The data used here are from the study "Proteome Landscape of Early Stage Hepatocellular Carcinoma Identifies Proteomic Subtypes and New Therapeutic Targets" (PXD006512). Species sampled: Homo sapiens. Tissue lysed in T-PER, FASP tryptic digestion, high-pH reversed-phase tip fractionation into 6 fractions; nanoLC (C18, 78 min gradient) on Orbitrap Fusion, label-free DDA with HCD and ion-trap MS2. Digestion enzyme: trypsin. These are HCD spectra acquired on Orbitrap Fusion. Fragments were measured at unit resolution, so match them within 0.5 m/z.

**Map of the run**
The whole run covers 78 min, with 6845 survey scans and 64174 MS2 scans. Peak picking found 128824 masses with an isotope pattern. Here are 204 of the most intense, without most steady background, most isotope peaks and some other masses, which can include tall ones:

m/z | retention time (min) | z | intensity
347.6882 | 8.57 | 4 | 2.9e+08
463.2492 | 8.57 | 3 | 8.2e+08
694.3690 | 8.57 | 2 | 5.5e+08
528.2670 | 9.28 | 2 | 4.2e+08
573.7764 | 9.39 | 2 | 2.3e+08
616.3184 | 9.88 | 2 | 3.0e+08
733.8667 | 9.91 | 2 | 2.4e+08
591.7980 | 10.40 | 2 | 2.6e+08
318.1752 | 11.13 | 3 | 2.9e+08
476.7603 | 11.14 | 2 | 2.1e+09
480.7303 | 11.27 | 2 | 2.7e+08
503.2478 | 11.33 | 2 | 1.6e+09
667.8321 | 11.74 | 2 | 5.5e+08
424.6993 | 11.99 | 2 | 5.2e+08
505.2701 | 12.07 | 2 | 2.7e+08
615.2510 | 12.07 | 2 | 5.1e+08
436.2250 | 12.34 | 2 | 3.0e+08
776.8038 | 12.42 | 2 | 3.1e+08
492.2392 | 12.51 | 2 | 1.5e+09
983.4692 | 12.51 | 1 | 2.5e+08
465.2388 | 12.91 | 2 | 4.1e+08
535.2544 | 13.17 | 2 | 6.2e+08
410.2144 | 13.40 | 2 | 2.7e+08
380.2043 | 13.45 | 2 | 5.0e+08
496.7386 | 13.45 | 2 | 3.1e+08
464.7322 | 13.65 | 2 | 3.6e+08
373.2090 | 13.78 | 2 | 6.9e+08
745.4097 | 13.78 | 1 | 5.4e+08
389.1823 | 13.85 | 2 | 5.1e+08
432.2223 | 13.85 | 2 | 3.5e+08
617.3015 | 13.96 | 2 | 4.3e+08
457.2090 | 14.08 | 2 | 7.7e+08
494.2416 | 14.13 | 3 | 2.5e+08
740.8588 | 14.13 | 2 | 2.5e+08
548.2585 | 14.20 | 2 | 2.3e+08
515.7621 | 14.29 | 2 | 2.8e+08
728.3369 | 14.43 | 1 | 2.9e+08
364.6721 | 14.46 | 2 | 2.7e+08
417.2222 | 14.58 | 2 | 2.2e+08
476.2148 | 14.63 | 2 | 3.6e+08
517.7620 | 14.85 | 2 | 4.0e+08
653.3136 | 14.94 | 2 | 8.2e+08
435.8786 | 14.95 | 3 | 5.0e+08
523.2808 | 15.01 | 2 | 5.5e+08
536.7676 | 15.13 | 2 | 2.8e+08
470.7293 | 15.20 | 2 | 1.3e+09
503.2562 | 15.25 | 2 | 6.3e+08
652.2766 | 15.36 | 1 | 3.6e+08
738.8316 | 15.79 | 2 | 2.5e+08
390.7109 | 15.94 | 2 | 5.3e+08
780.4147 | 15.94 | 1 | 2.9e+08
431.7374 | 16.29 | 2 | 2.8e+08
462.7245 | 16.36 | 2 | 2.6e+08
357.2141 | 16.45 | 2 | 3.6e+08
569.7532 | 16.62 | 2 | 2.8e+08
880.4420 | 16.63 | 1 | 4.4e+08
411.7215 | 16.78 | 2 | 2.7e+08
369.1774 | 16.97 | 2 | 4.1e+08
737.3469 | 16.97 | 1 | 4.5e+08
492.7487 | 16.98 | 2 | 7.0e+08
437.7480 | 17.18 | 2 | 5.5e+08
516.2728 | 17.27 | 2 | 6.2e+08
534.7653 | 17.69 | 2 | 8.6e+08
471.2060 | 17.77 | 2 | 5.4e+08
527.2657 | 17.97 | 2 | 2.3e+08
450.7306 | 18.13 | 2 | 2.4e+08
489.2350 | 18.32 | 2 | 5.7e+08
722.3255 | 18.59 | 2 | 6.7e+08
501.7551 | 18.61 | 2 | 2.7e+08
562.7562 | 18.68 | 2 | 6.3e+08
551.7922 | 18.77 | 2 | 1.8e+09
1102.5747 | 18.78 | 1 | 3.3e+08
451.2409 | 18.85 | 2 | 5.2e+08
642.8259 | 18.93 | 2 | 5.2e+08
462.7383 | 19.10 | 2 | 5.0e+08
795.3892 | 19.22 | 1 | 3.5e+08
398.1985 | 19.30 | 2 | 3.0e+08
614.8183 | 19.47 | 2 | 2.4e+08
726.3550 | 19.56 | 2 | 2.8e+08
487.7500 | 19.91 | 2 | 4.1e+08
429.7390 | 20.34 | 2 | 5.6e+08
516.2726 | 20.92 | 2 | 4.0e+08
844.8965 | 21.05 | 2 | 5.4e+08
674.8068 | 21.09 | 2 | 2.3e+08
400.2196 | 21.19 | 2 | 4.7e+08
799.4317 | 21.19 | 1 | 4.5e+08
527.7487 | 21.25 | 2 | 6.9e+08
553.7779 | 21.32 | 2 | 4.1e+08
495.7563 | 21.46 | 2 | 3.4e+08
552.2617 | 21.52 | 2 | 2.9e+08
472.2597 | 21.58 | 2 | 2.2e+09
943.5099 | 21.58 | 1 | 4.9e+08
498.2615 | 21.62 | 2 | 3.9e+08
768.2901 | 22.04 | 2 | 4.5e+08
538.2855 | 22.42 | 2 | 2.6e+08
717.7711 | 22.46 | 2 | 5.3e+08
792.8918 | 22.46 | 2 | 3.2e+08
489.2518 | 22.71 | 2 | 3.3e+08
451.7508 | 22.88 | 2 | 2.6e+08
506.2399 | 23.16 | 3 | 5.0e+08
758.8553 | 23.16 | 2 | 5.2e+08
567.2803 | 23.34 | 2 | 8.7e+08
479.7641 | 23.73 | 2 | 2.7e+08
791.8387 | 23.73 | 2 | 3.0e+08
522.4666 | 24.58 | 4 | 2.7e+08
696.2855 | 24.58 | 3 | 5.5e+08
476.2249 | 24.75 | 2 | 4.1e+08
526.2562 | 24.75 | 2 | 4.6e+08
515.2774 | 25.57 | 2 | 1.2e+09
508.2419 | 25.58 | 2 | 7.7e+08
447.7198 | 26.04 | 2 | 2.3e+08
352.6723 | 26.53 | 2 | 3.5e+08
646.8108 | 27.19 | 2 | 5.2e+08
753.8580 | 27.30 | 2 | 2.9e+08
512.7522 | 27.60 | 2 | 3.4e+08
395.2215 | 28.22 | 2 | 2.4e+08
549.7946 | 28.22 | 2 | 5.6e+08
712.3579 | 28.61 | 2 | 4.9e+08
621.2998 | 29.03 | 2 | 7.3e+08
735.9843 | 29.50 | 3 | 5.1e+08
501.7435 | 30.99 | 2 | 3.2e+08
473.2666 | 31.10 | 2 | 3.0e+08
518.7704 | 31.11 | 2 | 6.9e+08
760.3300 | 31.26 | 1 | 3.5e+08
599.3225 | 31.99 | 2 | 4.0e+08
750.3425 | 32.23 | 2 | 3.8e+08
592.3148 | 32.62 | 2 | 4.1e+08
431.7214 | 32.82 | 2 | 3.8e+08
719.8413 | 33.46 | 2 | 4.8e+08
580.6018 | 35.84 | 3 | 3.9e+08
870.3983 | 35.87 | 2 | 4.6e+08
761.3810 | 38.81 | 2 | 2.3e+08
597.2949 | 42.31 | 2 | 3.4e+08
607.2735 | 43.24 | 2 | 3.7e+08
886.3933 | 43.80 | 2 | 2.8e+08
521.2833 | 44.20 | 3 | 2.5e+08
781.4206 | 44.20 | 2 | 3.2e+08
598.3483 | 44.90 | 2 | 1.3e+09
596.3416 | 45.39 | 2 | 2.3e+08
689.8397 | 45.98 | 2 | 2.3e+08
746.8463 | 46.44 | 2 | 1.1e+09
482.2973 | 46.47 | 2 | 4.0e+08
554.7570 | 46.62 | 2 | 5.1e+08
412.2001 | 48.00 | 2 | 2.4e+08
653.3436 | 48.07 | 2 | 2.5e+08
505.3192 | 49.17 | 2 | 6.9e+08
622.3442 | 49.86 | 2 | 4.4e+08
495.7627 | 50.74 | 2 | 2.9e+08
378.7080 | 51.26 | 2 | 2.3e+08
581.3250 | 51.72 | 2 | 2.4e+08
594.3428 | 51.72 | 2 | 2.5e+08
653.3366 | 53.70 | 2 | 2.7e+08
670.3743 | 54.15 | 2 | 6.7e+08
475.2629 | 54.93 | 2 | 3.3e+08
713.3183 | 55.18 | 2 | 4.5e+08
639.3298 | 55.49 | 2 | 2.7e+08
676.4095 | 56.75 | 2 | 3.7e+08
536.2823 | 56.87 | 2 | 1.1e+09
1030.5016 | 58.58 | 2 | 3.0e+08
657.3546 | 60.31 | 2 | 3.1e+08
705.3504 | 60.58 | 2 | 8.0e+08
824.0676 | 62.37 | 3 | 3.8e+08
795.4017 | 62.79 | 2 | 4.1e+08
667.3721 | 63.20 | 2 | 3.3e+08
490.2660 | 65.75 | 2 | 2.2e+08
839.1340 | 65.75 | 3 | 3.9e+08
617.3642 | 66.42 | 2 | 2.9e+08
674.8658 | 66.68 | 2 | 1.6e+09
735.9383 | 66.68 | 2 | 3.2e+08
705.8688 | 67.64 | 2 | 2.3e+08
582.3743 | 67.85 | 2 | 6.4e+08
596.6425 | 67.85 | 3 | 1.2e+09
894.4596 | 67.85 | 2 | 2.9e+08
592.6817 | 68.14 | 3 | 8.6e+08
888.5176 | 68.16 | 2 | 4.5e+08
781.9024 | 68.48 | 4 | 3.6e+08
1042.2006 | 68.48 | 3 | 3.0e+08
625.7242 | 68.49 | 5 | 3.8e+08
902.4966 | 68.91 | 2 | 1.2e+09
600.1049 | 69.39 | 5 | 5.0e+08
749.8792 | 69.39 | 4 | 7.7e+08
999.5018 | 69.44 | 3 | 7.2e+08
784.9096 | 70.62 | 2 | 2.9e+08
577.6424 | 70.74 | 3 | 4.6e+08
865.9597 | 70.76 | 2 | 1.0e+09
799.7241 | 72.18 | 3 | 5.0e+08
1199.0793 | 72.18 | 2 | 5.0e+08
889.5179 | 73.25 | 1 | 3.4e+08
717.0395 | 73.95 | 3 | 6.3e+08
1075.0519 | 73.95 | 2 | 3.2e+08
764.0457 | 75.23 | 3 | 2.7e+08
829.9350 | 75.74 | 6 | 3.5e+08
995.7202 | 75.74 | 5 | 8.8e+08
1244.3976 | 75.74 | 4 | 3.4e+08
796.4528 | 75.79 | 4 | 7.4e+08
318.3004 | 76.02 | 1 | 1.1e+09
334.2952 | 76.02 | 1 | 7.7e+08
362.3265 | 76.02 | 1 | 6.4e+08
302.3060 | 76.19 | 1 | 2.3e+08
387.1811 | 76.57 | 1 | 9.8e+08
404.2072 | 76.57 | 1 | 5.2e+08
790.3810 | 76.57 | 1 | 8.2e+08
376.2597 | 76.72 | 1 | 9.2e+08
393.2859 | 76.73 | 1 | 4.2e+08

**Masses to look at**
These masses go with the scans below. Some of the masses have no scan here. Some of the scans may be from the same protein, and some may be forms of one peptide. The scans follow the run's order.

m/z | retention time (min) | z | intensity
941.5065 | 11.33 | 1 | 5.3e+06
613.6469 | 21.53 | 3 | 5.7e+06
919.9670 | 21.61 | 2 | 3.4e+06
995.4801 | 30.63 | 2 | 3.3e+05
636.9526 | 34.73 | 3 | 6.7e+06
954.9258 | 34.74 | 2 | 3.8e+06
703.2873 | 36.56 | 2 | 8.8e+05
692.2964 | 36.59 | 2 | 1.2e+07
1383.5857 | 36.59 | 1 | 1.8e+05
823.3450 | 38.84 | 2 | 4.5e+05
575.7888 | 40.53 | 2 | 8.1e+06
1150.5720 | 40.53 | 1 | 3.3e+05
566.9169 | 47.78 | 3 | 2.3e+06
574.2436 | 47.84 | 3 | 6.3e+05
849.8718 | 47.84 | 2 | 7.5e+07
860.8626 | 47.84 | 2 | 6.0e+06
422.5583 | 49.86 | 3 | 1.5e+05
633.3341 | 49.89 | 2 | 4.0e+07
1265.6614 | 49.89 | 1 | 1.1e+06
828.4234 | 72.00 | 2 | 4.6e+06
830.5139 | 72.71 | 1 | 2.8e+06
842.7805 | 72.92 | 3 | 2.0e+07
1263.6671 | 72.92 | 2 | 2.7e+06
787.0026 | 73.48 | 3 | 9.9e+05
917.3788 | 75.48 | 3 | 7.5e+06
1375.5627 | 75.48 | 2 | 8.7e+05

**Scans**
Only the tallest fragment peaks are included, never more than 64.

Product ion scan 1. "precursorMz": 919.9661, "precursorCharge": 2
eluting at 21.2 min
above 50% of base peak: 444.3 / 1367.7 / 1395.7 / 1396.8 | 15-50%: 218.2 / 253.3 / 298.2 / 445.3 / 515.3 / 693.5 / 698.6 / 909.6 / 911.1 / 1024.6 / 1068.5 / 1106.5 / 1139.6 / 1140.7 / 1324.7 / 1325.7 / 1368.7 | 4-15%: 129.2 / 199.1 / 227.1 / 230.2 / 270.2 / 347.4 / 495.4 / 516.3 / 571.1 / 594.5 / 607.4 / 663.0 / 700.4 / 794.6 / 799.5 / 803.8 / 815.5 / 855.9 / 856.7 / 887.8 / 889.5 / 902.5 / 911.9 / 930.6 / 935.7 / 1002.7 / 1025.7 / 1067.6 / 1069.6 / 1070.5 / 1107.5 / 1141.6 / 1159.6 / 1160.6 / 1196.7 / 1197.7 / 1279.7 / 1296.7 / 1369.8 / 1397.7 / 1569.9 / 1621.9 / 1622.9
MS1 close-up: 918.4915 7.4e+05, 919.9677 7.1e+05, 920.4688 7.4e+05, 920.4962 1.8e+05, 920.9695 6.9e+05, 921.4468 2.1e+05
Peptide matches:
1. LRPQVVTDDDGQAPEAK 99%
From: Adipocyte plasma membrane-associated protein (APMAP, Q9HDC9)
Identified fragments:
129.2	y1-H2O
218.2	y2
253.3	b2-NH3
270.2	b2
347.4	y3
444.3	y4
445.3	y4 M+1
495.4	b4
515.3	y5
516.3	y5 M+1
594.5	b5
663.0	b12(2+)
693.5	b6
698.6	b13(2+)
700.4	y7
794.6	b7
815.5	y8
909.6	b8
911.1	parent-H2O(2+)
930.6	y9
1024.6	b9
1025.7	b9 M+1
1139.6	b10
1140.7	b10 M+1
1196.7	b11
1197.7	b11 M+1
1296.7	a12
1324.7	b12
1325.7	b12 M+1
1395.7	b13
1396.8	b13 M+1
1569.9	y15
1621.9	b15
1622.9	b15 M+1

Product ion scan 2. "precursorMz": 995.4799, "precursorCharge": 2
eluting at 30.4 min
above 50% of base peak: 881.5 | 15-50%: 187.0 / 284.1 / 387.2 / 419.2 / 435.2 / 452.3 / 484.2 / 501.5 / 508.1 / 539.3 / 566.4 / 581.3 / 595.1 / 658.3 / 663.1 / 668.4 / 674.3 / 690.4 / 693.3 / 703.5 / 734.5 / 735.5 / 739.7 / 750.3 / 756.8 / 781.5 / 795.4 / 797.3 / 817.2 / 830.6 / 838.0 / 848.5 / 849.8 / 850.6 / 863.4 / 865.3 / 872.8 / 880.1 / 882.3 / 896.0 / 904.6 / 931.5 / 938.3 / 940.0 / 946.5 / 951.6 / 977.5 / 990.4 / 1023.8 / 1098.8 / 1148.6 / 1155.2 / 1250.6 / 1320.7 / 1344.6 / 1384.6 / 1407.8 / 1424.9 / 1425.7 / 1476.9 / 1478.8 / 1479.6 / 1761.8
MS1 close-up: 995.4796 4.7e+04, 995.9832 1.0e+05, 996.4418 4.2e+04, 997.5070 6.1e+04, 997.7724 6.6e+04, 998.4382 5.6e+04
Peptide matches:
1. VEPADASGTEK(+57.02)AFEPATGR 70%
From: 4-trimethylaminobutyraldehyde dehydrogenase (ALDH9A1, P49189), if the peptide is right
Identified fragments:
387.2	y4-NH3
484.2	a5 or y5-NH3
739.7	y14(2+)
848.5	y8
880.1	b17(2+)
881.5	y17(2+)
1320.7	y12
1407.8	y13
1478.8	y14
1761.8	y17

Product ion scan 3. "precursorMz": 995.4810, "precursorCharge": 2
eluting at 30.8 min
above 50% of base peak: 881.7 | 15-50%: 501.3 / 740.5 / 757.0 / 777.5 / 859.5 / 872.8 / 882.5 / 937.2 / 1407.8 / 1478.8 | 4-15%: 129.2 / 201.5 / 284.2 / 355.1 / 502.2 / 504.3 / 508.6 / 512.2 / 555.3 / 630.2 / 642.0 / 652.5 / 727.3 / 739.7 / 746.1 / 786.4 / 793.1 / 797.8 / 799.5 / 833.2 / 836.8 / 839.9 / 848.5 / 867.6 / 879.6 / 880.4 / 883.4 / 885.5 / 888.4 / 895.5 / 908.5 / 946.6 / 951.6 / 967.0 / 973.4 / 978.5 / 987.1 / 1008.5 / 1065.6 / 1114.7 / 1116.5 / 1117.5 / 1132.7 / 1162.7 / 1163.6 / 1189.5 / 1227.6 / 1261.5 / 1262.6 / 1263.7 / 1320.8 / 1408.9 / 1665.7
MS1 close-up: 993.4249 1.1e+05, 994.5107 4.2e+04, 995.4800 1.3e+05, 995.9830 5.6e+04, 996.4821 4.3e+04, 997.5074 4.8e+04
Peptide matches:
1. VEPADASGTEK(+57.02)AFEPATGR 70%
From: 4-trimethylaminobutyraldehyde dehydrogenase (ALDH9A1, P49189), if the peptide is right
Identified fragments:
501.3	y5
502.2	y5 M+1
512.2	b5
555.3	a6
727.3	b8
777.5	y7
833.2	y16(2+)
848.5	y8
881.7	y17(2+)
908.5	b18(2+)
937.2	y18-H2O(2+)
1162.7	y10
1163.6	y10 M+1
1263.7	y11
1320.8	y12
1407.8	y13
1408.9	y13 M+1
1478.8	y14

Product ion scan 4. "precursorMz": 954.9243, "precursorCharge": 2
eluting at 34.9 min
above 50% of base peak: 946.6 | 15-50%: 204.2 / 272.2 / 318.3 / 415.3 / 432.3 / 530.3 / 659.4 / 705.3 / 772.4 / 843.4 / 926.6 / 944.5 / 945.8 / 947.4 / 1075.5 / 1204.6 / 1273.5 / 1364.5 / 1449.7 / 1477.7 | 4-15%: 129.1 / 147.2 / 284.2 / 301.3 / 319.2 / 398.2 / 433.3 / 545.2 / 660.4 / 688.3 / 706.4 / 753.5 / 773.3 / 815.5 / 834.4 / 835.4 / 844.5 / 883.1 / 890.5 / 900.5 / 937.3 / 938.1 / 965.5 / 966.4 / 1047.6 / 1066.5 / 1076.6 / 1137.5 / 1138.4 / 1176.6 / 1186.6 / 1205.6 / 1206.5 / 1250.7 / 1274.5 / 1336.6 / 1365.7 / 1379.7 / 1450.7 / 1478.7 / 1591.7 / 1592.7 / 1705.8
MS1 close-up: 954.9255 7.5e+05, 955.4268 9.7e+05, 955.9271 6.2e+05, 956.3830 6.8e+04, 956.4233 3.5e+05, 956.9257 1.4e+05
Peptide matches:
1. EREDEIATMEC(+57.02)INNGK 99%
From: 4-trimethylaminobutyraldehyde dehydrogenase (ALDH9A1, P49189)
Identified fragments:
129.1	y1-H2O
147.2	y1
204.2	y2
301.3	y3-NH3
318.3	y3
398.2	b3-NH3
415.3	b3
432.3	y4
530.3	b4
545.2	y5
659.4	b5
660.4	b5 M+1
688.3	y6-NH3
705.3	y6
772.4	b6
773.3	b6 M+1
815.5	a7
834.4	y7
843.4	b7
844.5	b7 M+1
890.5	y15(2+)
944.5	b8
945.8	parent-H2O(2+)
965.5	y8
966.4	y8 M+1
1047.6	a9
1066.5	y9
1075.5	b9
1076.6	b9 M+1
1137.5	y10
1138.4	y10 M+1
1186.6	b10-H2O
1204.6	b10
1205.6	b10 M+1
1250.7	y11
1336.6	a11
1364.5	b11
1365.7	b11 M+1
1379.7	y12
1449.7	a12
1477.7	b12
1478.7	b12 M+1
1591.7	b13
1592.7	b13 M+1
1705.8	b14

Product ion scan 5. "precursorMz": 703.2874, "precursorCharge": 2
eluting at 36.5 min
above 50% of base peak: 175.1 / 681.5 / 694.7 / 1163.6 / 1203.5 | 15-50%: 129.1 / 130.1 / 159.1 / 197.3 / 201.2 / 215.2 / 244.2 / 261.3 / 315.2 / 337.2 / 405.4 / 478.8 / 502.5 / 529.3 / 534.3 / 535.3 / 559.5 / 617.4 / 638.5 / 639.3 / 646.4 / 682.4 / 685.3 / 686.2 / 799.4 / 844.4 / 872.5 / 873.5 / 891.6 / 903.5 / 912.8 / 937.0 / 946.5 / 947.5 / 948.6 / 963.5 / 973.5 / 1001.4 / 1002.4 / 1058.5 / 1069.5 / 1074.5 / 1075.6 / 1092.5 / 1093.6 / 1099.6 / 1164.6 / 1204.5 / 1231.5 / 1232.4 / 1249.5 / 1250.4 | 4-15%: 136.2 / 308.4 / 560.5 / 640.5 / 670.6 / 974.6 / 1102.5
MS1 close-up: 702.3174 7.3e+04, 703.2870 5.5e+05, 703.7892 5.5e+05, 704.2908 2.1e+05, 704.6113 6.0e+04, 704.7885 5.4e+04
Peptide matches:
1. GGAEQFMEETER with a sodium ion in place of a proton (+21.982 Da) (unlocalised) 90%
From: T-complex protein 1 subunit eta (CCT7, Q99832)
Identified fragments:
175.1	y1
337.2	b4
534.3	y4
646.4	y10(2+) or y5-NH3
694.7	parent-H2O(2+)
872.5	b8
873.5	b8 M+1
1001.4	b9
1002.4	b9 M+1
1069.5	y8
1102.5	b10
1203.5	y9-NH3 or a11
1231.5	b11
1232.4	b11 M+1

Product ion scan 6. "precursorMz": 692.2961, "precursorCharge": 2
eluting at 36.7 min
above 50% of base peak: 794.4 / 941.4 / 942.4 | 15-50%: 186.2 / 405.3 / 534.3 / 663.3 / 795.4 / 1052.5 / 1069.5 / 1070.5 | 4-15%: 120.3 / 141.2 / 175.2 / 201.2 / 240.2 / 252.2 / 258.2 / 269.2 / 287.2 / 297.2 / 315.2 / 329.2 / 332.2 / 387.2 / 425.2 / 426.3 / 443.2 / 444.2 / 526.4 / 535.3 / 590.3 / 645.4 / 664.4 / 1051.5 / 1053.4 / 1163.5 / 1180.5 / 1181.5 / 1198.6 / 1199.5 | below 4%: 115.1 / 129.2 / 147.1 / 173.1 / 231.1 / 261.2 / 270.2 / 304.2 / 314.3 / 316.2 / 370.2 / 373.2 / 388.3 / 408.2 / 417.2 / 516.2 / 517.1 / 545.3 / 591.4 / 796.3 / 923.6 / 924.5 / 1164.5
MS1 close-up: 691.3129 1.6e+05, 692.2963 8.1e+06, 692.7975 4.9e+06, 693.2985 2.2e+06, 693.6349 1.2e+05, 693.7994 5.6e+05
Against scan 5, the neutral mass is about 21.98 Da lighter. The peaks in common include that scan's y1, y4 and y8. Moved by the same mass: that scan's b4 to 315.2.
Peptide matches:
1. GGAEQFMEETER 99%
From: T-complex protein 1 subunit eta (CCT7, Q99832)
Identified fragments:
115.1	b2
120.3	F immonium
175.2	y1
186.2	b3
287.2	a4 or y2-NH3
297.2	b4-H2O
304.2	y2
315.2	b4
387.2	y3-H2O
405.3	y3
425.2	b5-H2O
426.3	b5-NH3
443.2	b5
516.2	y4-H2O
526.4	y8-H2O(2+)
534.3	y4
590.3	b6
645.4	y5-H2O
663.3	y5
664.4	y5 M+1
794.4	y6
795.4	y6 M+1
941.4	y7
942.4	y7 M+1
1051.5	y8-H2O
1052.5	y8-NH3 or a10
1069.5	y8
1070.5	y8 M+1
1180.5	y9-H2O
1198.6	y9
1199.5	y9 M+1

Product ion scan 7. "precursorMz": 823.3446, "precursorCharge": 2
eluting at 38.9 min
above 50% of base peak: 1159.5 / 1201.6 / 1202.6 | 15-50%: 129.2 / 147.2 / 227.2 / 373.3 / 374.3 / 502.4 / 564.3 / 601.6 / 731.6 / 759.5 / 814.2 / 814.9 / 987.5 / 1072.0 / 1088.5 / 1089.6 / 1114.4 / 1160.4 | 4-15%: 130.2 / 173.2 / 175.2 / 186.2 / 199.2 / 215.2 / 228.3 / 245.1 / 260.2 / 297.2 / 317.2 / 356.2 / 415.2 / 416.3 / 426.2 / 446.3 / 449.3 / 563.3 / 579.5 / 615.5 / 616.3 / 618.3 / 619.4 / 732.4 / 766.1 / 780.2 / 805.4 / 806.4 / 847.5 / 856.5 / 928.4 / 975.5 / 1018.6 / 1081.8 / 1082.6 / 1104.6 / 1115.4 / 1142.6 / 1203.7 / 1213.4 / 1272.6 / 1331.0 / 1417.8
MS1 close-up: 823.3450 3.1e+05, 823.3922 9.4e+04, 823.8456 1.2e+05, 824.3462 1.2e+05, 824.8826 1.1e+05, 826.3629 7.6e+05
Peptide matches:
1. EDEIATMEC(+57.02)INNGK + a sodium ion in place of a proton (+21.982 Da) (site open) 90%
From: 4-trimethylaminobutyraldehyde dehydrogenase (ALDH9A1, P49189)
Identified fragments:
129.2	y1-H2O
147.2	y1
186.2	y2-H2O
227.2	b2-H2O
245.1	b2
356.2	b3-H2O
374.3	b3
856.5	y7
987.5	y8
1088.5	y9
1089.6	y9 M+1
1159.5	y10
1160.4	y10 M+1
1272.6	y11

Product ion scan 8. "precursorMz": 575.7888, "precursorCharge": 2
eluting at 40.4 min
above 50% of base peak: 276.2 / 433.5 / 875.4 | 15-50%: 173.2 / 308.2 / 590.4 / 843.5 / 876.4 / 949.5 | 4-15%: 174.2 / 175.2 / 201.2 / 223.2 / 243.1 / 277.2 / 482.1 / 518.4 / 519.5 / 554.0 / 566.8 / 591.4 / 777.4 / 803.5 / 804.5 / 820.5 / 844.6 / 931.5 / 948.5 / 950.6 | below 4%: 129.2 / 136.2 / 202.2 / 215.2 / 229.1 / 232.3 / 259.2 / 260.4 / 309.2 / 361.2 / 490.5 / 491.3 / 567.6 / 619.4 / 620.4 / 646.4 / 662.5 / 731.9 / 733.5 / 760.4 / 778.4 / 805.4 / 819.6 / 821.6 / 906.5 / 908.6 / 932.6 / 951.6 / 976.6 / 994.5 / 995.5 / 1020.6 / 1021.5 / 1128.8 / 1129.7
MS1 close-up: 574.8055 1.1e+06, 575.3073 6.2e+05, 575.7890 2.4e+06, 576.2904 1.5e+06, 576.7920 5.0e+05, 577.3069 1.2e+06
Peptide matches:
1. IGDPLLEDTR and a sodium ion in place of a proton (+21.982 Da), position not fixed by the fragments 90%
From: 4-trimethylaminobutyraldehyde dehydrogenase (ALDH9A1, P49189)
Identified fragments:
175.2	y1
259.2	y2-NH3
276.2	y2
308.2	b3
518.4	b5
566.8	parent-H2O(2+)
760.4	b7
843.5	y7
844.6	y7 M+1
875.4	b8
876.4	b8 M+1
948.5	a9
976.6	b9

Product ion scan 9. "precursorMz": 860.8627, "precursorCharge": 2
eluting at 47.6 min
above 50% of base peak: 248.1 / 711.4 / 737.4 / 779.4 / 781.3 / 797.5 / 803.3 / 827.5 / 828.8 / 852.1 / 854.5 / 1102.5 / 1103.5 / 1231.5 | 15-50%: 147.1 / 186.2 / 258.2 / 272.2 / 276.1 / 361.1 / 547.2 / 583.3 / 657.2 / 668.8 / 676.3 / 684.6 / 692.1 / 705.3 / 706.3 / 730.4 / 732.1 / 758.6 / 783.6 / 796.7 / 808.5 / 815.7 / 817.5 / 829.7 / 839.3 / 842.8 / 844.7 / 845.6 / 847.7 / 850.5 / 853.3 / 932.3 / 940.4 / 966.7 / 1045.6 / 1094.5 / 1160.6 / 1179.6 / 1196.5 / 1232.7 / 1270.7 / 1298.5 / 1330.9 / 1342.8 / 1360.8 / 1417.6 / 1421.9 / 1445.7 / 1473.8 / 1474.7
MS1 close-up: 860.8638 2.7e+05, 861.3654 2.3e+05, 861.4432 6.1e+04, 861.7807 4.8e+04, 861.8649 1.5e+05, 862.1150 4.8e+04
Peptide matches:
1. SC(+57.02)LEEGLEPTC(+57.02)FEK + a sodium ion in place of a proton (+21.982 Da) (site open) 90%
From: Flavin-containing monooxygenase 3 (FMO3, P31513)
Identified fragments:
147.1	y1
248.1	b2
276.1	y2
361.1	b3
583.3	y4
676.3	b6
684.6	y5
737.4	y12(2+)
781.3	y6
808.5	y13-H2O(2+)
817.5	y13(2+)
852.1	parent-H2O(2+)
932.3	y7
940.4	b8
1045.6	y8
1102.5	y9
1103.5	y9 M+1
1231.5	y10
1232.7	y10 M+1
1298.5	b11
1360.8	y11
1417.6	a12
1445.7	b12
1473.8	y12
1474.7	y12 M+1

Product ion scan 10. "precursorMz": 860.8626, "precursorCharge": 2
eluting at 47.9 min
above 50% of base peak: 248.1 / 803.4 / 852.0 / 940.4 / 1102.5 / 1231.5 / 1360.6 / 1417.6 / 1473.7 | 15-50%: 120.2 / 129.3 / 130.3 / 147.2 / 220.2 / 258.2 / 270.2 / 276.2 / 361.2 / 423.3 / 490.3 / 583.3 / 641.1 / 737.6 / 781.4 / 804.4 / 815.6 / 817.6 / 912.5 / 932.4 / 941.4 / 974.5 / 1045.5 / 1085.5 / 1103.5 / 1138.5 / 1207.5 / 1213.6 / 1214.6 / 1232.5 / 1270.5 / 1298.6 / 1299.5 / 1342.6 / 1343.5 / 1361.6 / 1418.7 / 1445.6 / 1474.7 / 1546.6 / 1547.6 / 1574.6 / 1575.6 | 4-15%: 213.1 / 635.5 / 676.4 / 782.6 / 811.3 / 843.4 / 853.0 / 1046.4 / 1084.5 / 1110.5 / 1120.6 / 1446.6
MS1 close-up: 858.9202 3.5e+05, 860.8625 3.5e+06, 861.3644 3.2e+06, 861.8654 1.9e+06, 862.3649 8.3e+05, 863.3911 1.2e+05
The same precursor as scan 9 and at about the same time. Recurring here: that scan's y7, y8, y9, y10, y11, y12, y12(2+) and y13(2+).
Peptide matches:
1. SC(+57.02)LEEGLEPTC(+57.02)FEK and a sodium ion in place of a proton (+21.982 Da), position not fixed by the fragments 90%
From: Flavin-containing monooxygenase 3 (FMO3, P31513)
Identified fragments:
120.2	F immonium
147.2	y1
220.2	a2
248.1	b2
258.2	y2-H2O
276.2	y2
361.2	b3
423.3	y3
490.3	b4
583.3	y4
676.4	b6
737.6	y12(2+)
781.4	y6
782.6	y6 M+1
817.6	y13(2+)
852.0	parent-H2O(2+)
932.4	y7
940.4	b8
941.4	b8 M+1
1045.5	y8
1084.5	y9-H2O
1085.5	y9-NH3
1102.5	y9
1103.5	y9 M+1
1110.5	a10
1120.6	b10-H2O
1138.5	b10
1213.6	y10-H2O
1231.5	y10
1232.5	y10 M+1
1298.6	b11
1299.5	b11 M+1
1342.6	y11-H2O
1360.6	y11
1361.6	y11 M+1
1445.6	b12
1446.6	b12 M+1
1473.7	y12
1474.7	y12 M+1
1546.6	a13
1574.6	b13
1575.6	b13 M+1

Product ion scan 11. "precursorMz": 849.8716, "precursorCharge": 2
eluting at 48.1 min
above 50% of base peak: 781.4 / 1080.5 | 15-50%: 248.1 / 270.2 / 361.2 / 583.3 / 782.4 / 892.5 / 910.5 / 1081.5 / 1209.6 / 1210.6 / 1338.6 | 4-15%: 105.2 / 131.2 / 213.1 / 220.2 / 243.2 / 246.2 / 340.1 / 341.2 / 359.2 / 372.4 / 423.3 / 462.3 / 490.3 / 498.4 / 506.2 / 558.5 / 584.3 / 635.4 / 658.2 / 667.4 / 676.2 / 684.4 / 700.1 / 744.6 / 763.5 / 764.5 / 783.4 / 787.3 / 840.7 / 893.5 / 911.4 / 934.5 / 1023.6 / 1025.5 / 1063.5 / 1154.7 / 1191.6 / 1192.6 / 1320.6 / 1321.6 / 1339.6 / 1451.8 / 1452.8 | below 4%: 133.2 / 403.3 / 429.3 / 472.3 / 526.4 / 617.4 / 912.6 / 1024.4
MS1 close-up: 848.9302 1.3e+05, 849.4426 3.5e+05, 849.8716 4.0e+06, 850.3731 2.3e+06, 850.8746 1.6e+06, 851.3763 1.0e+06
Compared with scan 10, this peptide measures about 21.98 Da lighter. Shared peaks include scan 10's b2, b3, b4, b6, y3, y4 and y6. Shifted by that mass: scan 10's y7 to 910.5, y8 to 1023.6, y9 to 1080.5, y10 to 1209.6, y11 to 1338.6.
Peptide matches:
1. SC(+57.02)LEEGLEPTC(+57.02)FEK 99%
From: Flavin-containing monooxygenase 3 (FMO3, P31513)
Identified fragments:
220.2	a2
248.1	b2
361.2	b3
423.3	y3
462.3	a4
472.3	b4-H2O
490.3	b4
583.3	y4
584.3	y4 M+1
658.2	b6-H2O
667.4	y5-NH3
676.2	b6
684.4	y5
781.4	y6
782.4	y6 M+1
892.5	y7-H2O
893.5	y7-H2O M+1
910.5	y7
911.4	y7 M+1
1023.6	y8
1024.4	y8 M+1
1063.5	y9-NH3
1080.5	y9
1081.5	y9 M+1
1191.6	y10-H2O
1209.6	y10
1210.6	y10 M+1
1320.6	y11-H2O
1338.6	y11
1339.6	y11 M+1
1451.8	y12
1452.8	y12 M+1

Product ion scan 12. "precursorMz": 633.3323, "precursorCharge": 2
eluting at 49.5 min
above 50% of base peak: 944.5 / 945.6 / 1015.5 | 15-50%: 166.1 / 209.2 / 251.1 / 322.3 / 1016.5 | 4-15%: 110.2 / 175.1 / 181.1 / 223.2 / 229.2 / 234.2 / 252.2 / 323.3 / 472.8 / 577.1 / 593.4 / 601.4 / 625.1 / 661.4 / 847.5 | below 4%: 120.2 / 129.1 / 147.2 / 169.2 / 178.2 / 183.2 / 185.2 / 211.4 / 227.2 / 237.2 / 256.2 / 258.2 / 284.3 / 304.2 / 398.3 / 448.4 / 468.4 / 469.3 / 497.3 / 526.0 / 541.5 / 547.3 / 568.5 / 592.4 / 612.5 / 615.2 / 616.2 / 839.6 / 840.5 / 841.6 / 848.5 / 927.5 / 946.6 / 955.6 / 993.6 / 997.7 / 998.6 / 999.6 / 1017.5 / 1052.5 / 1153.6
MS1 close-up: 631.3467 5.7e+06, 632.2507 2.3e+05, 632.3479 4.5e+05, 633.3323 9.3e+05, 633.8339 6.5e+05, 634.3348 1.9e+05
Peptide matches:
1. IHAPWNVLC(+57.02)R 99%
From: Anoctamin-1 (ANO1, Q5XXA6)
Identified fragments:
110.2	H immonium
175.1	y1
223.2	a2
234.2	b2-NH3
251.1	b2
304.2	b3-H2O
322.3	b3
448.4	y3
472.8	y7(2+)
547.3	y4
577.1	y9(2+)
661.4	y5
847.5	y6
848.5	y6 M+1
927.5	y7-NH3
944.5	y7
945.6	y7 M+1
1015.5	y8
1016.5	y8 M+1

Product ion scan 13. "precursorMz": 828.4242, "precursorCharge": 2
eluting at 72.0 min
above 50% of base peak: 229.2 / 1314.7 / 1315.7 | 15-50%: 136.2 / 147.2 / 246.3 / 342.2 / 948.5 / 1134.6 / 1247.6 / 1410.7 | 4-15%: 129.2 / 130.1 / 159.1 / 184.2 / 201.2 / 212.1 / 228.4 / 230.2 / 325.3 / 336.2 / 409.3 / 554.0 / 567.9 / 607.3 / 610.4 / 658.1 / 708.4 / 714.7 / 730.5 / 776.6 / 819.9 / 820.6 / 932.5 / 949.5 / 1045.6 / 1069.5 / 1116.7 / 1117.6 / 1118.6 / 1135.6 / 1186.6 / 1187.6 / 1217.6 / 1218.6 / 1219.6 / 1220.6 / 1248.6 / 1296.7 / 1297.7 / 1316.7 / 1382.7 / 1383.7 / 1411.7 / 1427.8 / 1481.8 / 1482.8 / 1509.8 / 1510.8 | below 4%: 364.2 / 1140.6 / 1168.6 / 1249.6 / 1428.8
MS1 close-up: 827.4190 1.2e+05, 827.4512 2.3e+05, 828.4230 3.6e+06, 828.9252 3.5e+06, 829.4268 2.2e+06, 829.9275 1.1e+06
Peptide matches:
1. NNLPTAISDWLYVK + a sodium ion in place of a proton (+21.982 Da) (site open) 90%
From: Flavin-containing monooxygenase 3 (FMO3, P31513)
Identified fragments:
129.2	y1-H2O
130.1	y1-NH3
136.2	Y immonium
147.2	y1
159.1	W immonium
201.2	a2
212.1	b2-NH3
228.4	y2-H2O
229.2	b2
246.3	y2
325.3	b3-NH3
342.2	b3
409.3	y3
658.1	y11(2+)
708.4	y5
714.7	y12(2+)
932.5	y7
948.5	b9
949.5	b9 M+1
1045.6	y8
1134.6	b10
1135.6	b10 M+1
1217.6	y10
1218.6	y10 M+1
1219.6	a11
1247.6	b11
1248.6	b11 M+1
1296.7	y11-H2O
1314.7	y11
1315.7	y11 M+1
1382.7	a12
1410.7	b12
1411.7	b12 M+1
1427.8	y12
1428.8	y12 M+1
1481.8	a13
1509.8	b13
1510.8	b13 M+1

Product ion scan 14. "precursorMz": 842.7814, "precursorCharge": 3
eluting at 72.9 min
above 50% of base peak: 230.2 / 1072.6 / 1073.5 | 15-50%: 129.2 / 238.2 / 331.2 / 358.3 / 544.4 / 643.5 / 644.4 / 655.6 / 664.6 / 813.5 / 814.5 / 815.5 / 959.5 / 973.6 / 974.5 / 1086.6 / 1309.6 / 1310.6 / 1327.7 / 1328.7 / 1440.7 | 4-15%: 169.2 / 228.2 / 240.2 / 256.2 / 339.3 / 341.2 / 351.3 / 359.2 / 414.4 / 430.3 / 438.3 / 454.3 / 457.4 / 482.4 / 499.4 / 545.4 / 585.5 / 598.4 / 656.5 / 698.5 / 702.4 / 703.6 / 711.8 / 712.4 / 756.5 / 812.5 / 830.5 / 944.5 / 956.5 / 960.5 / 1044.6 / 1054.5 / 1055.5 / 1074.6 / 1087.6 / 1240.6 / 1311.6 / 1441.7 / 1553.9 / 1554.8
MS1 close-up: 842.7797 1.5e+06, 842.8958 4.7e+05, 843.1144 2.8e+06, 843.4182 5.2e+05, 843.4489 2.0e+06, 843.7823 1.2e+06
Peptide matches:
1. KEPVFNDELPASILC(+57.02)GIVSVKPN 99%
From: Flavin-containing monooxygenase 3 (FMO3, P31513)
Identified fragments:
230.2	y2 or a2
240.2	b2-H2O
341.2	y3-NH3
358.3	y3
359.2	y3 M+1
454.3	b4
457.4	y4
544.4	y5
545.4	y5 M+1
585.5	b10(2+)
643.5	y6
644.4	y6 M+1
655.6	b12-H2O(2+)
664.6	b12(2+)
698.5	b6-NH3
756.5	y7
813.5	y8
814.5	y8 M+1
830.5	b7
956.5	y9-NH3
959.5	b8
960.5	b8 M+1
973.6	y9
974.5	y9 M+1
1044.6	a9
1054.5	b9-H2O
1055.5	b9-NH3
1072.6	b9
1073.5	b9 M+1
1086.6	y10
1087.6	y10 M+1
1240.6	b11
1309.6	b12-H2O
1310.6	b12-H2O M+1
1327.7	b12
1328.7	b12 M+1
1440.7	b13
1441.7	b13 M+1
1553.9	b14
1554.8	b14 M+1

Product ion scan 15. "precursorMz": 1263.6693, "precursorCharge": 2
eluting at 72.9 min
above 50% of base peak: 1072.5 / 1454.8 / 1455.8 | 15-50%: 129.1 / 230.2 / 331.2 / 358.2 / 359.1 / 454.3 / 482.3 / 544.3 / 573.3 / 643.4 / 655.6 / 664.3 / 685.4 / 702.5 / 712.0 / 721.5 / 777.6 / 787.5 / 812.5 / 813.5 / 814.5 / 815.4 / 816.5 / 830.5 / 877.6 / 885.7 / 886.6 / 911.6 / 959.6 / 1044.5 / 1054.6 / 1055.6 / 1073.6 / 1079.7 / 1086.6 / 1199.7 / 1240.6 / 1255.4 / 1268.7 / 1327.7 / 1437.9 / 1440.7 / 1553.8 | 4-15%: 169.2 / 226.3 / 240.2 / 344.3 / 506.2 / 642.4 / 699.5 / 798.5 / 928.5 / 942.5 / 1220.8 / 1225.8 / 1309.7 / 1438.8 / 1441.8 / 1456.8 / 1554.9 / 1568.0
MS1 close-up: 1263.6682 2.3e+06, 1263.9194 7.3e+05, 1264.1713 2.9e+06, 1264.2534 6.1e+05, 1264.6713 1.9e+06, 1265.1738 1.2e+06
Same neutral mass as scan 14, in a different charge state and at about the same time. Shared peaks include that scan's b11, b12, b13, b14, y3, y5, y6 and y10.
Peptide matches:
1. KEPVFNDELPASILC(+57.02)GIVSVKPN 99%
From: Flavin-containing monooxygenase 3 (FMO3, P31513)
Identified fragments:
230.2	y2 or a2
240.2	b2-H2O
358.2	y3
359.1	y3 M+1
454.3	b4
544.3	y5
573.3	a5
643.4	y6
777.6	b14(2+)
812.5	b7-H2O
830.5	b7
942.5	b8-NH3
959.6	b8
1044.5	a9
1054.6	b9-H2O
1055.6	b9-NH3
1072.5	b9
1073.6	b9 M+1
1086.6	y10
1199.7	y11
1240.6	b11
1268.7	y12-H2O
1309.7	b12-H2O
1327.7	b12
1440.7	b13
1441.8	b13 M+1
1454.8	y14
1455.8	y14 M+1
1553.8	b14
1554.9	b14 M+1
1568.0	y15

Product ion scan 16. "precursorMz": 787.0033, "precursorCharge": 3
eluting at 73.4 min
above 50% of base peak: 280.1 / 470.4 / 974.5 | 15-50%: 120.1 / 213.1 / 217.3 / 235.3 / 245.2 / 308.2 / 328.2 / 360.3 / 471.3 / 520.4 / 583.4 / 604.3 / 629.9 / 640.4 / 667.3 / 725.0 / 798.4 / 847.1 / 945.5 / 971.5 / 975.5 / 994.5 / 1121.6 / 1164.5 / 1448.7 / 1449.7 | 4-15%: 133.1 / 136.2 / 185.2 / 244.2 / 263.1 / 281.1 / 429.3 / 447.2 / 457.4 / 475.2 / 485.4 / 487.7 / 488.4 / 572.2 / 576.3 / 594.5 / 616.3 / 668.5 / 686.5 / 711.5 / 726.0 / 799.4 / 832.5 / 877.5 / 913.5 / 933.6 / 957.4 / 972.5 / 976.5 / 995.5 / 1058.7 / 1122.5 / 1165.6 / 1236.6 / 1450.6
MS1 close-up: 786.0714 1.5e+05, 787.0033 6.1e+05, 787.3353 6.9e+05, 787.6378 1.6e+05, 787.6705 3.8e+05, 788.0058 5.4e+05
Peptide matches:
1. C(+57.02)FPDFPFPDDFPNFMHNSK 99%
From: Flavin-containing monooxygenase 3 (FMO3, P31513)
Identified fragments:
120.1	F immonium
133.1	a1
280.1	a2
308.2	b2
485.4	y4
520.4	b4
616.3	y5
667.3	b5
725.0	y12(2+)
798.4	y13(2+)
847.1	y14(2+)
877.5	y7
974.5	y8
975.5	y8 M+1
1121.6	y9
1122.5	y9 M+1
1236.6	y10
1448.7	y12
1449.7	y12 M+1

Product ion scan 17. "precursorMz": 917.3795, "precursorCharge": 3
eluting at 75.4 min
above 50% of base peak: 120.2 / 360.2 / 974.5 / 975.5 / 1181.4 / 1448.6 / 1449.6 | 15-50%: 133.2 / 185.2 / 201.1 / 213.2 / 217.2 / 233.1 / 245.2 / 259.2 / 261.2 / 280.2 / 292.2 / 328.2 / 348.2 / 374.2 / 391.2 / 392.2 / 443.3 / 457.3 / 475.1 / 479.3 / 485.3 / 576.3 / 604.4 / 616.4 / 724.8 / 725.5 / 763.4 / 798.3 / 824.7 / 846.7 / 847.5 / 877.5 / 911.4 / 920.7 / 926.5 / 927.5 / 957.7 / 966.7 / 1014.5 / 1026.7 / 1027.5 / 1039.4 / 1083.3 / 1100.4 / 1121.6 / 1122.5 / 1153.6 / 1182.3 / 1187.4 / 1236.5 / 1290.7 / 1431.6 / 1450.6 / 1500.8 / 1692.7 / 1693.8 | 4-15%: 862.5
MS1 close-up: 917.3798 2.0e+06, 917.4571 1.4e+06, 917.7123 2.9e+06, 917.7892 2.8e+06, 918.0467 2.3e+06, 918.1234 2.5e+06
Compared with scan 16, the neutral mass is about 391.13 Da heavier. Recurring here: scan 16's y7, y8, y9, y10, y12, y12(2+), y13(2+) and y14(2+).
Peptide matches:
1. EMMC(+57.02)FPDFPFPDDFPNFMHNSK 99%
From: Flavin-containing monooxygenase 3 (FMO3, P31513)
Identified fragments:
120.2	F immonium
217.2	y2-NH3
233.1	a2
261.2	b2
348.2	y3
374.2	b3-H2O
392.2	b3
485.3	y4
616.4	y5
724.8	y12(2+)
763.4	y6
798.3	y13(2+)
846.7	y14(2+)
877.5	y7
920.7	y15(2+)
974.5	y8
975.5	y8 M+1
1026.7	y17(2+)
1100.4	y18(2+)
1121.6	y9
1122.5	y9 M+1
1236.5	y10
1431.6	y12-NH3
1448.6	y12
1449.6	y12 M+1
1692.7	y14
1693.8	y14 M+1

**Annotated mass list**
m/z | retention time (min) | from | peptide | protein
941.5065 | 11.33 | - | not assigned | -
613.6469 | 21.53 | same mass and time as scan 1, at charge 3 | LRPQVVTDDDGQAPEAK | APMAP
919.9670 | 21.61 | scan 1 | LRPQVVTDDDGQAPEAK | APMAP
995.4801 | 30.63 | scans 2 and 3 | VEPADASGTEK(+57.02)AFEPATGR (uncertain) | ALDH9A1, if the peptide is right
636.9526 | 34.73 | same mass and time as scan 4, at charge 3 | EREDEIATMEC(+57.02)INNGK | ALDH9A1
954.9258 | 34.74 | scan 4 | EREDEIATMEC(+57.02)INNGK | ALDH9A1
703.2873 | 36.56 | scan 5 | GGAEQFMEETER + a sodium ion in place of a proton (+21.982 Da) (site open) | CCT7
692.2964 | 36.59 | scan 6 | GGAEQFMEETER | CCT7
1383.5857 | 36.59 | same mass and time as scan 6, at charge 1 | GGAEQFMEETER | CCT7
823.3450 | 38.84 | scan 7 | EDEIATMEC(+57.02)INNGK with a sodium ion in place of a proton (+21.982 Da); the site is not settled | ALDH9A1
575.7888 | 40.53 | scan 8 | IGDPLLEDTR with a sodium ion in place of a proton (+21.982 Da) (unlocalised) | ALDH9A1
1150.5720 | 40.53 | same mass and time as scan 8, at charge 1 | IGDPLLEDTR, carrying a sodium ion in place of a proton (+21.982 Da) at an undetermined site | ALDH9A1
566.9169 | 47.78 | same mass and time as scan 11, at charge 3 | SC(+57.02)LEEGLEPTC(+57.02)FEK | FMO3
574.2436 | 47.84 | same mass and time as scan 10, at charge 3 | SC(+57.02)LEEGLEPTC(+57.02)FEK, carrying a sodium ion in place of a proton (+21.982 Da) at an undetermined site | FMO3
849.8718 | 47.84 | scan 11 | SC(+57.02)LEEGLEPTC(+57.02)FEK | FMO3
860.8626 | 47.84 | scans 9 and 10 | SC(+57.02)LEEGLEPTC(+57.02)FEK + a sodium ion in place of a proton (+21.982 Da) (site open) | FMO3
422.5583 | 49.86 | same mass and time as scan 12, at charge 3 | IHAPWNVLC(+57.02)R | ANO1
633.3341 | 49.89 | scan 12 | IHAPWNVLC(+57.02)R | ANO1
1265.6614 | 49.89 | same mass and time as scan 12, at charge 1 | IHAPWNVLC(+57.02)R | ANO1
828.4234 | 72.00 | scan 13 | NNLPTAISDWLYVK with a sodium ion in place of a proton (+21.982 Da); the site is not settled | FMO3
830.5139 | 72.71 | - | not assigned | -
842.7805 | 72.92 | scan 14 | KEPVFNDELPASILC(+57.02)GIVSVKPN | FMO3
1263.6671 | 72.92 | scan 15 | KEPVFNDELPASILC(+57.02)GIVSVKPN | FMO3
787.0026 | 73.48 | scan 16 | C(+57.02)FPDFPFPDDFPNFMHNSK | FMO3
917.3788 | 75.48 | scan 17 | EMMC(+57.02)FPDFPFPDDFPNFMHNSK | FMO3
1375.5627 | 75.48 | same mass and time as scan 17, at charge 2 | EMMC(+57.02)FPDFPFPDDFPNFMHNSK | FMO3

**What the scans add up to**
- Scans 4, 7 and 8: 3 peptides of 4-trimethylaminobutyraldehyde dehydrogenase (ALDH9A1, P49189). These scans cover residues 86-101 and 317-326 of its 494 residues. Scans 2 and 3 may belong here too.
- Scans 9, 10, 11, 13, 14, 15, 16 and 17: 5 peptides of Flavin-containing monooxygenase 3 (FMO3, P31513). These scans cover residues 20-33, 65-86, 245-258 and 280-302 of its 532 residues.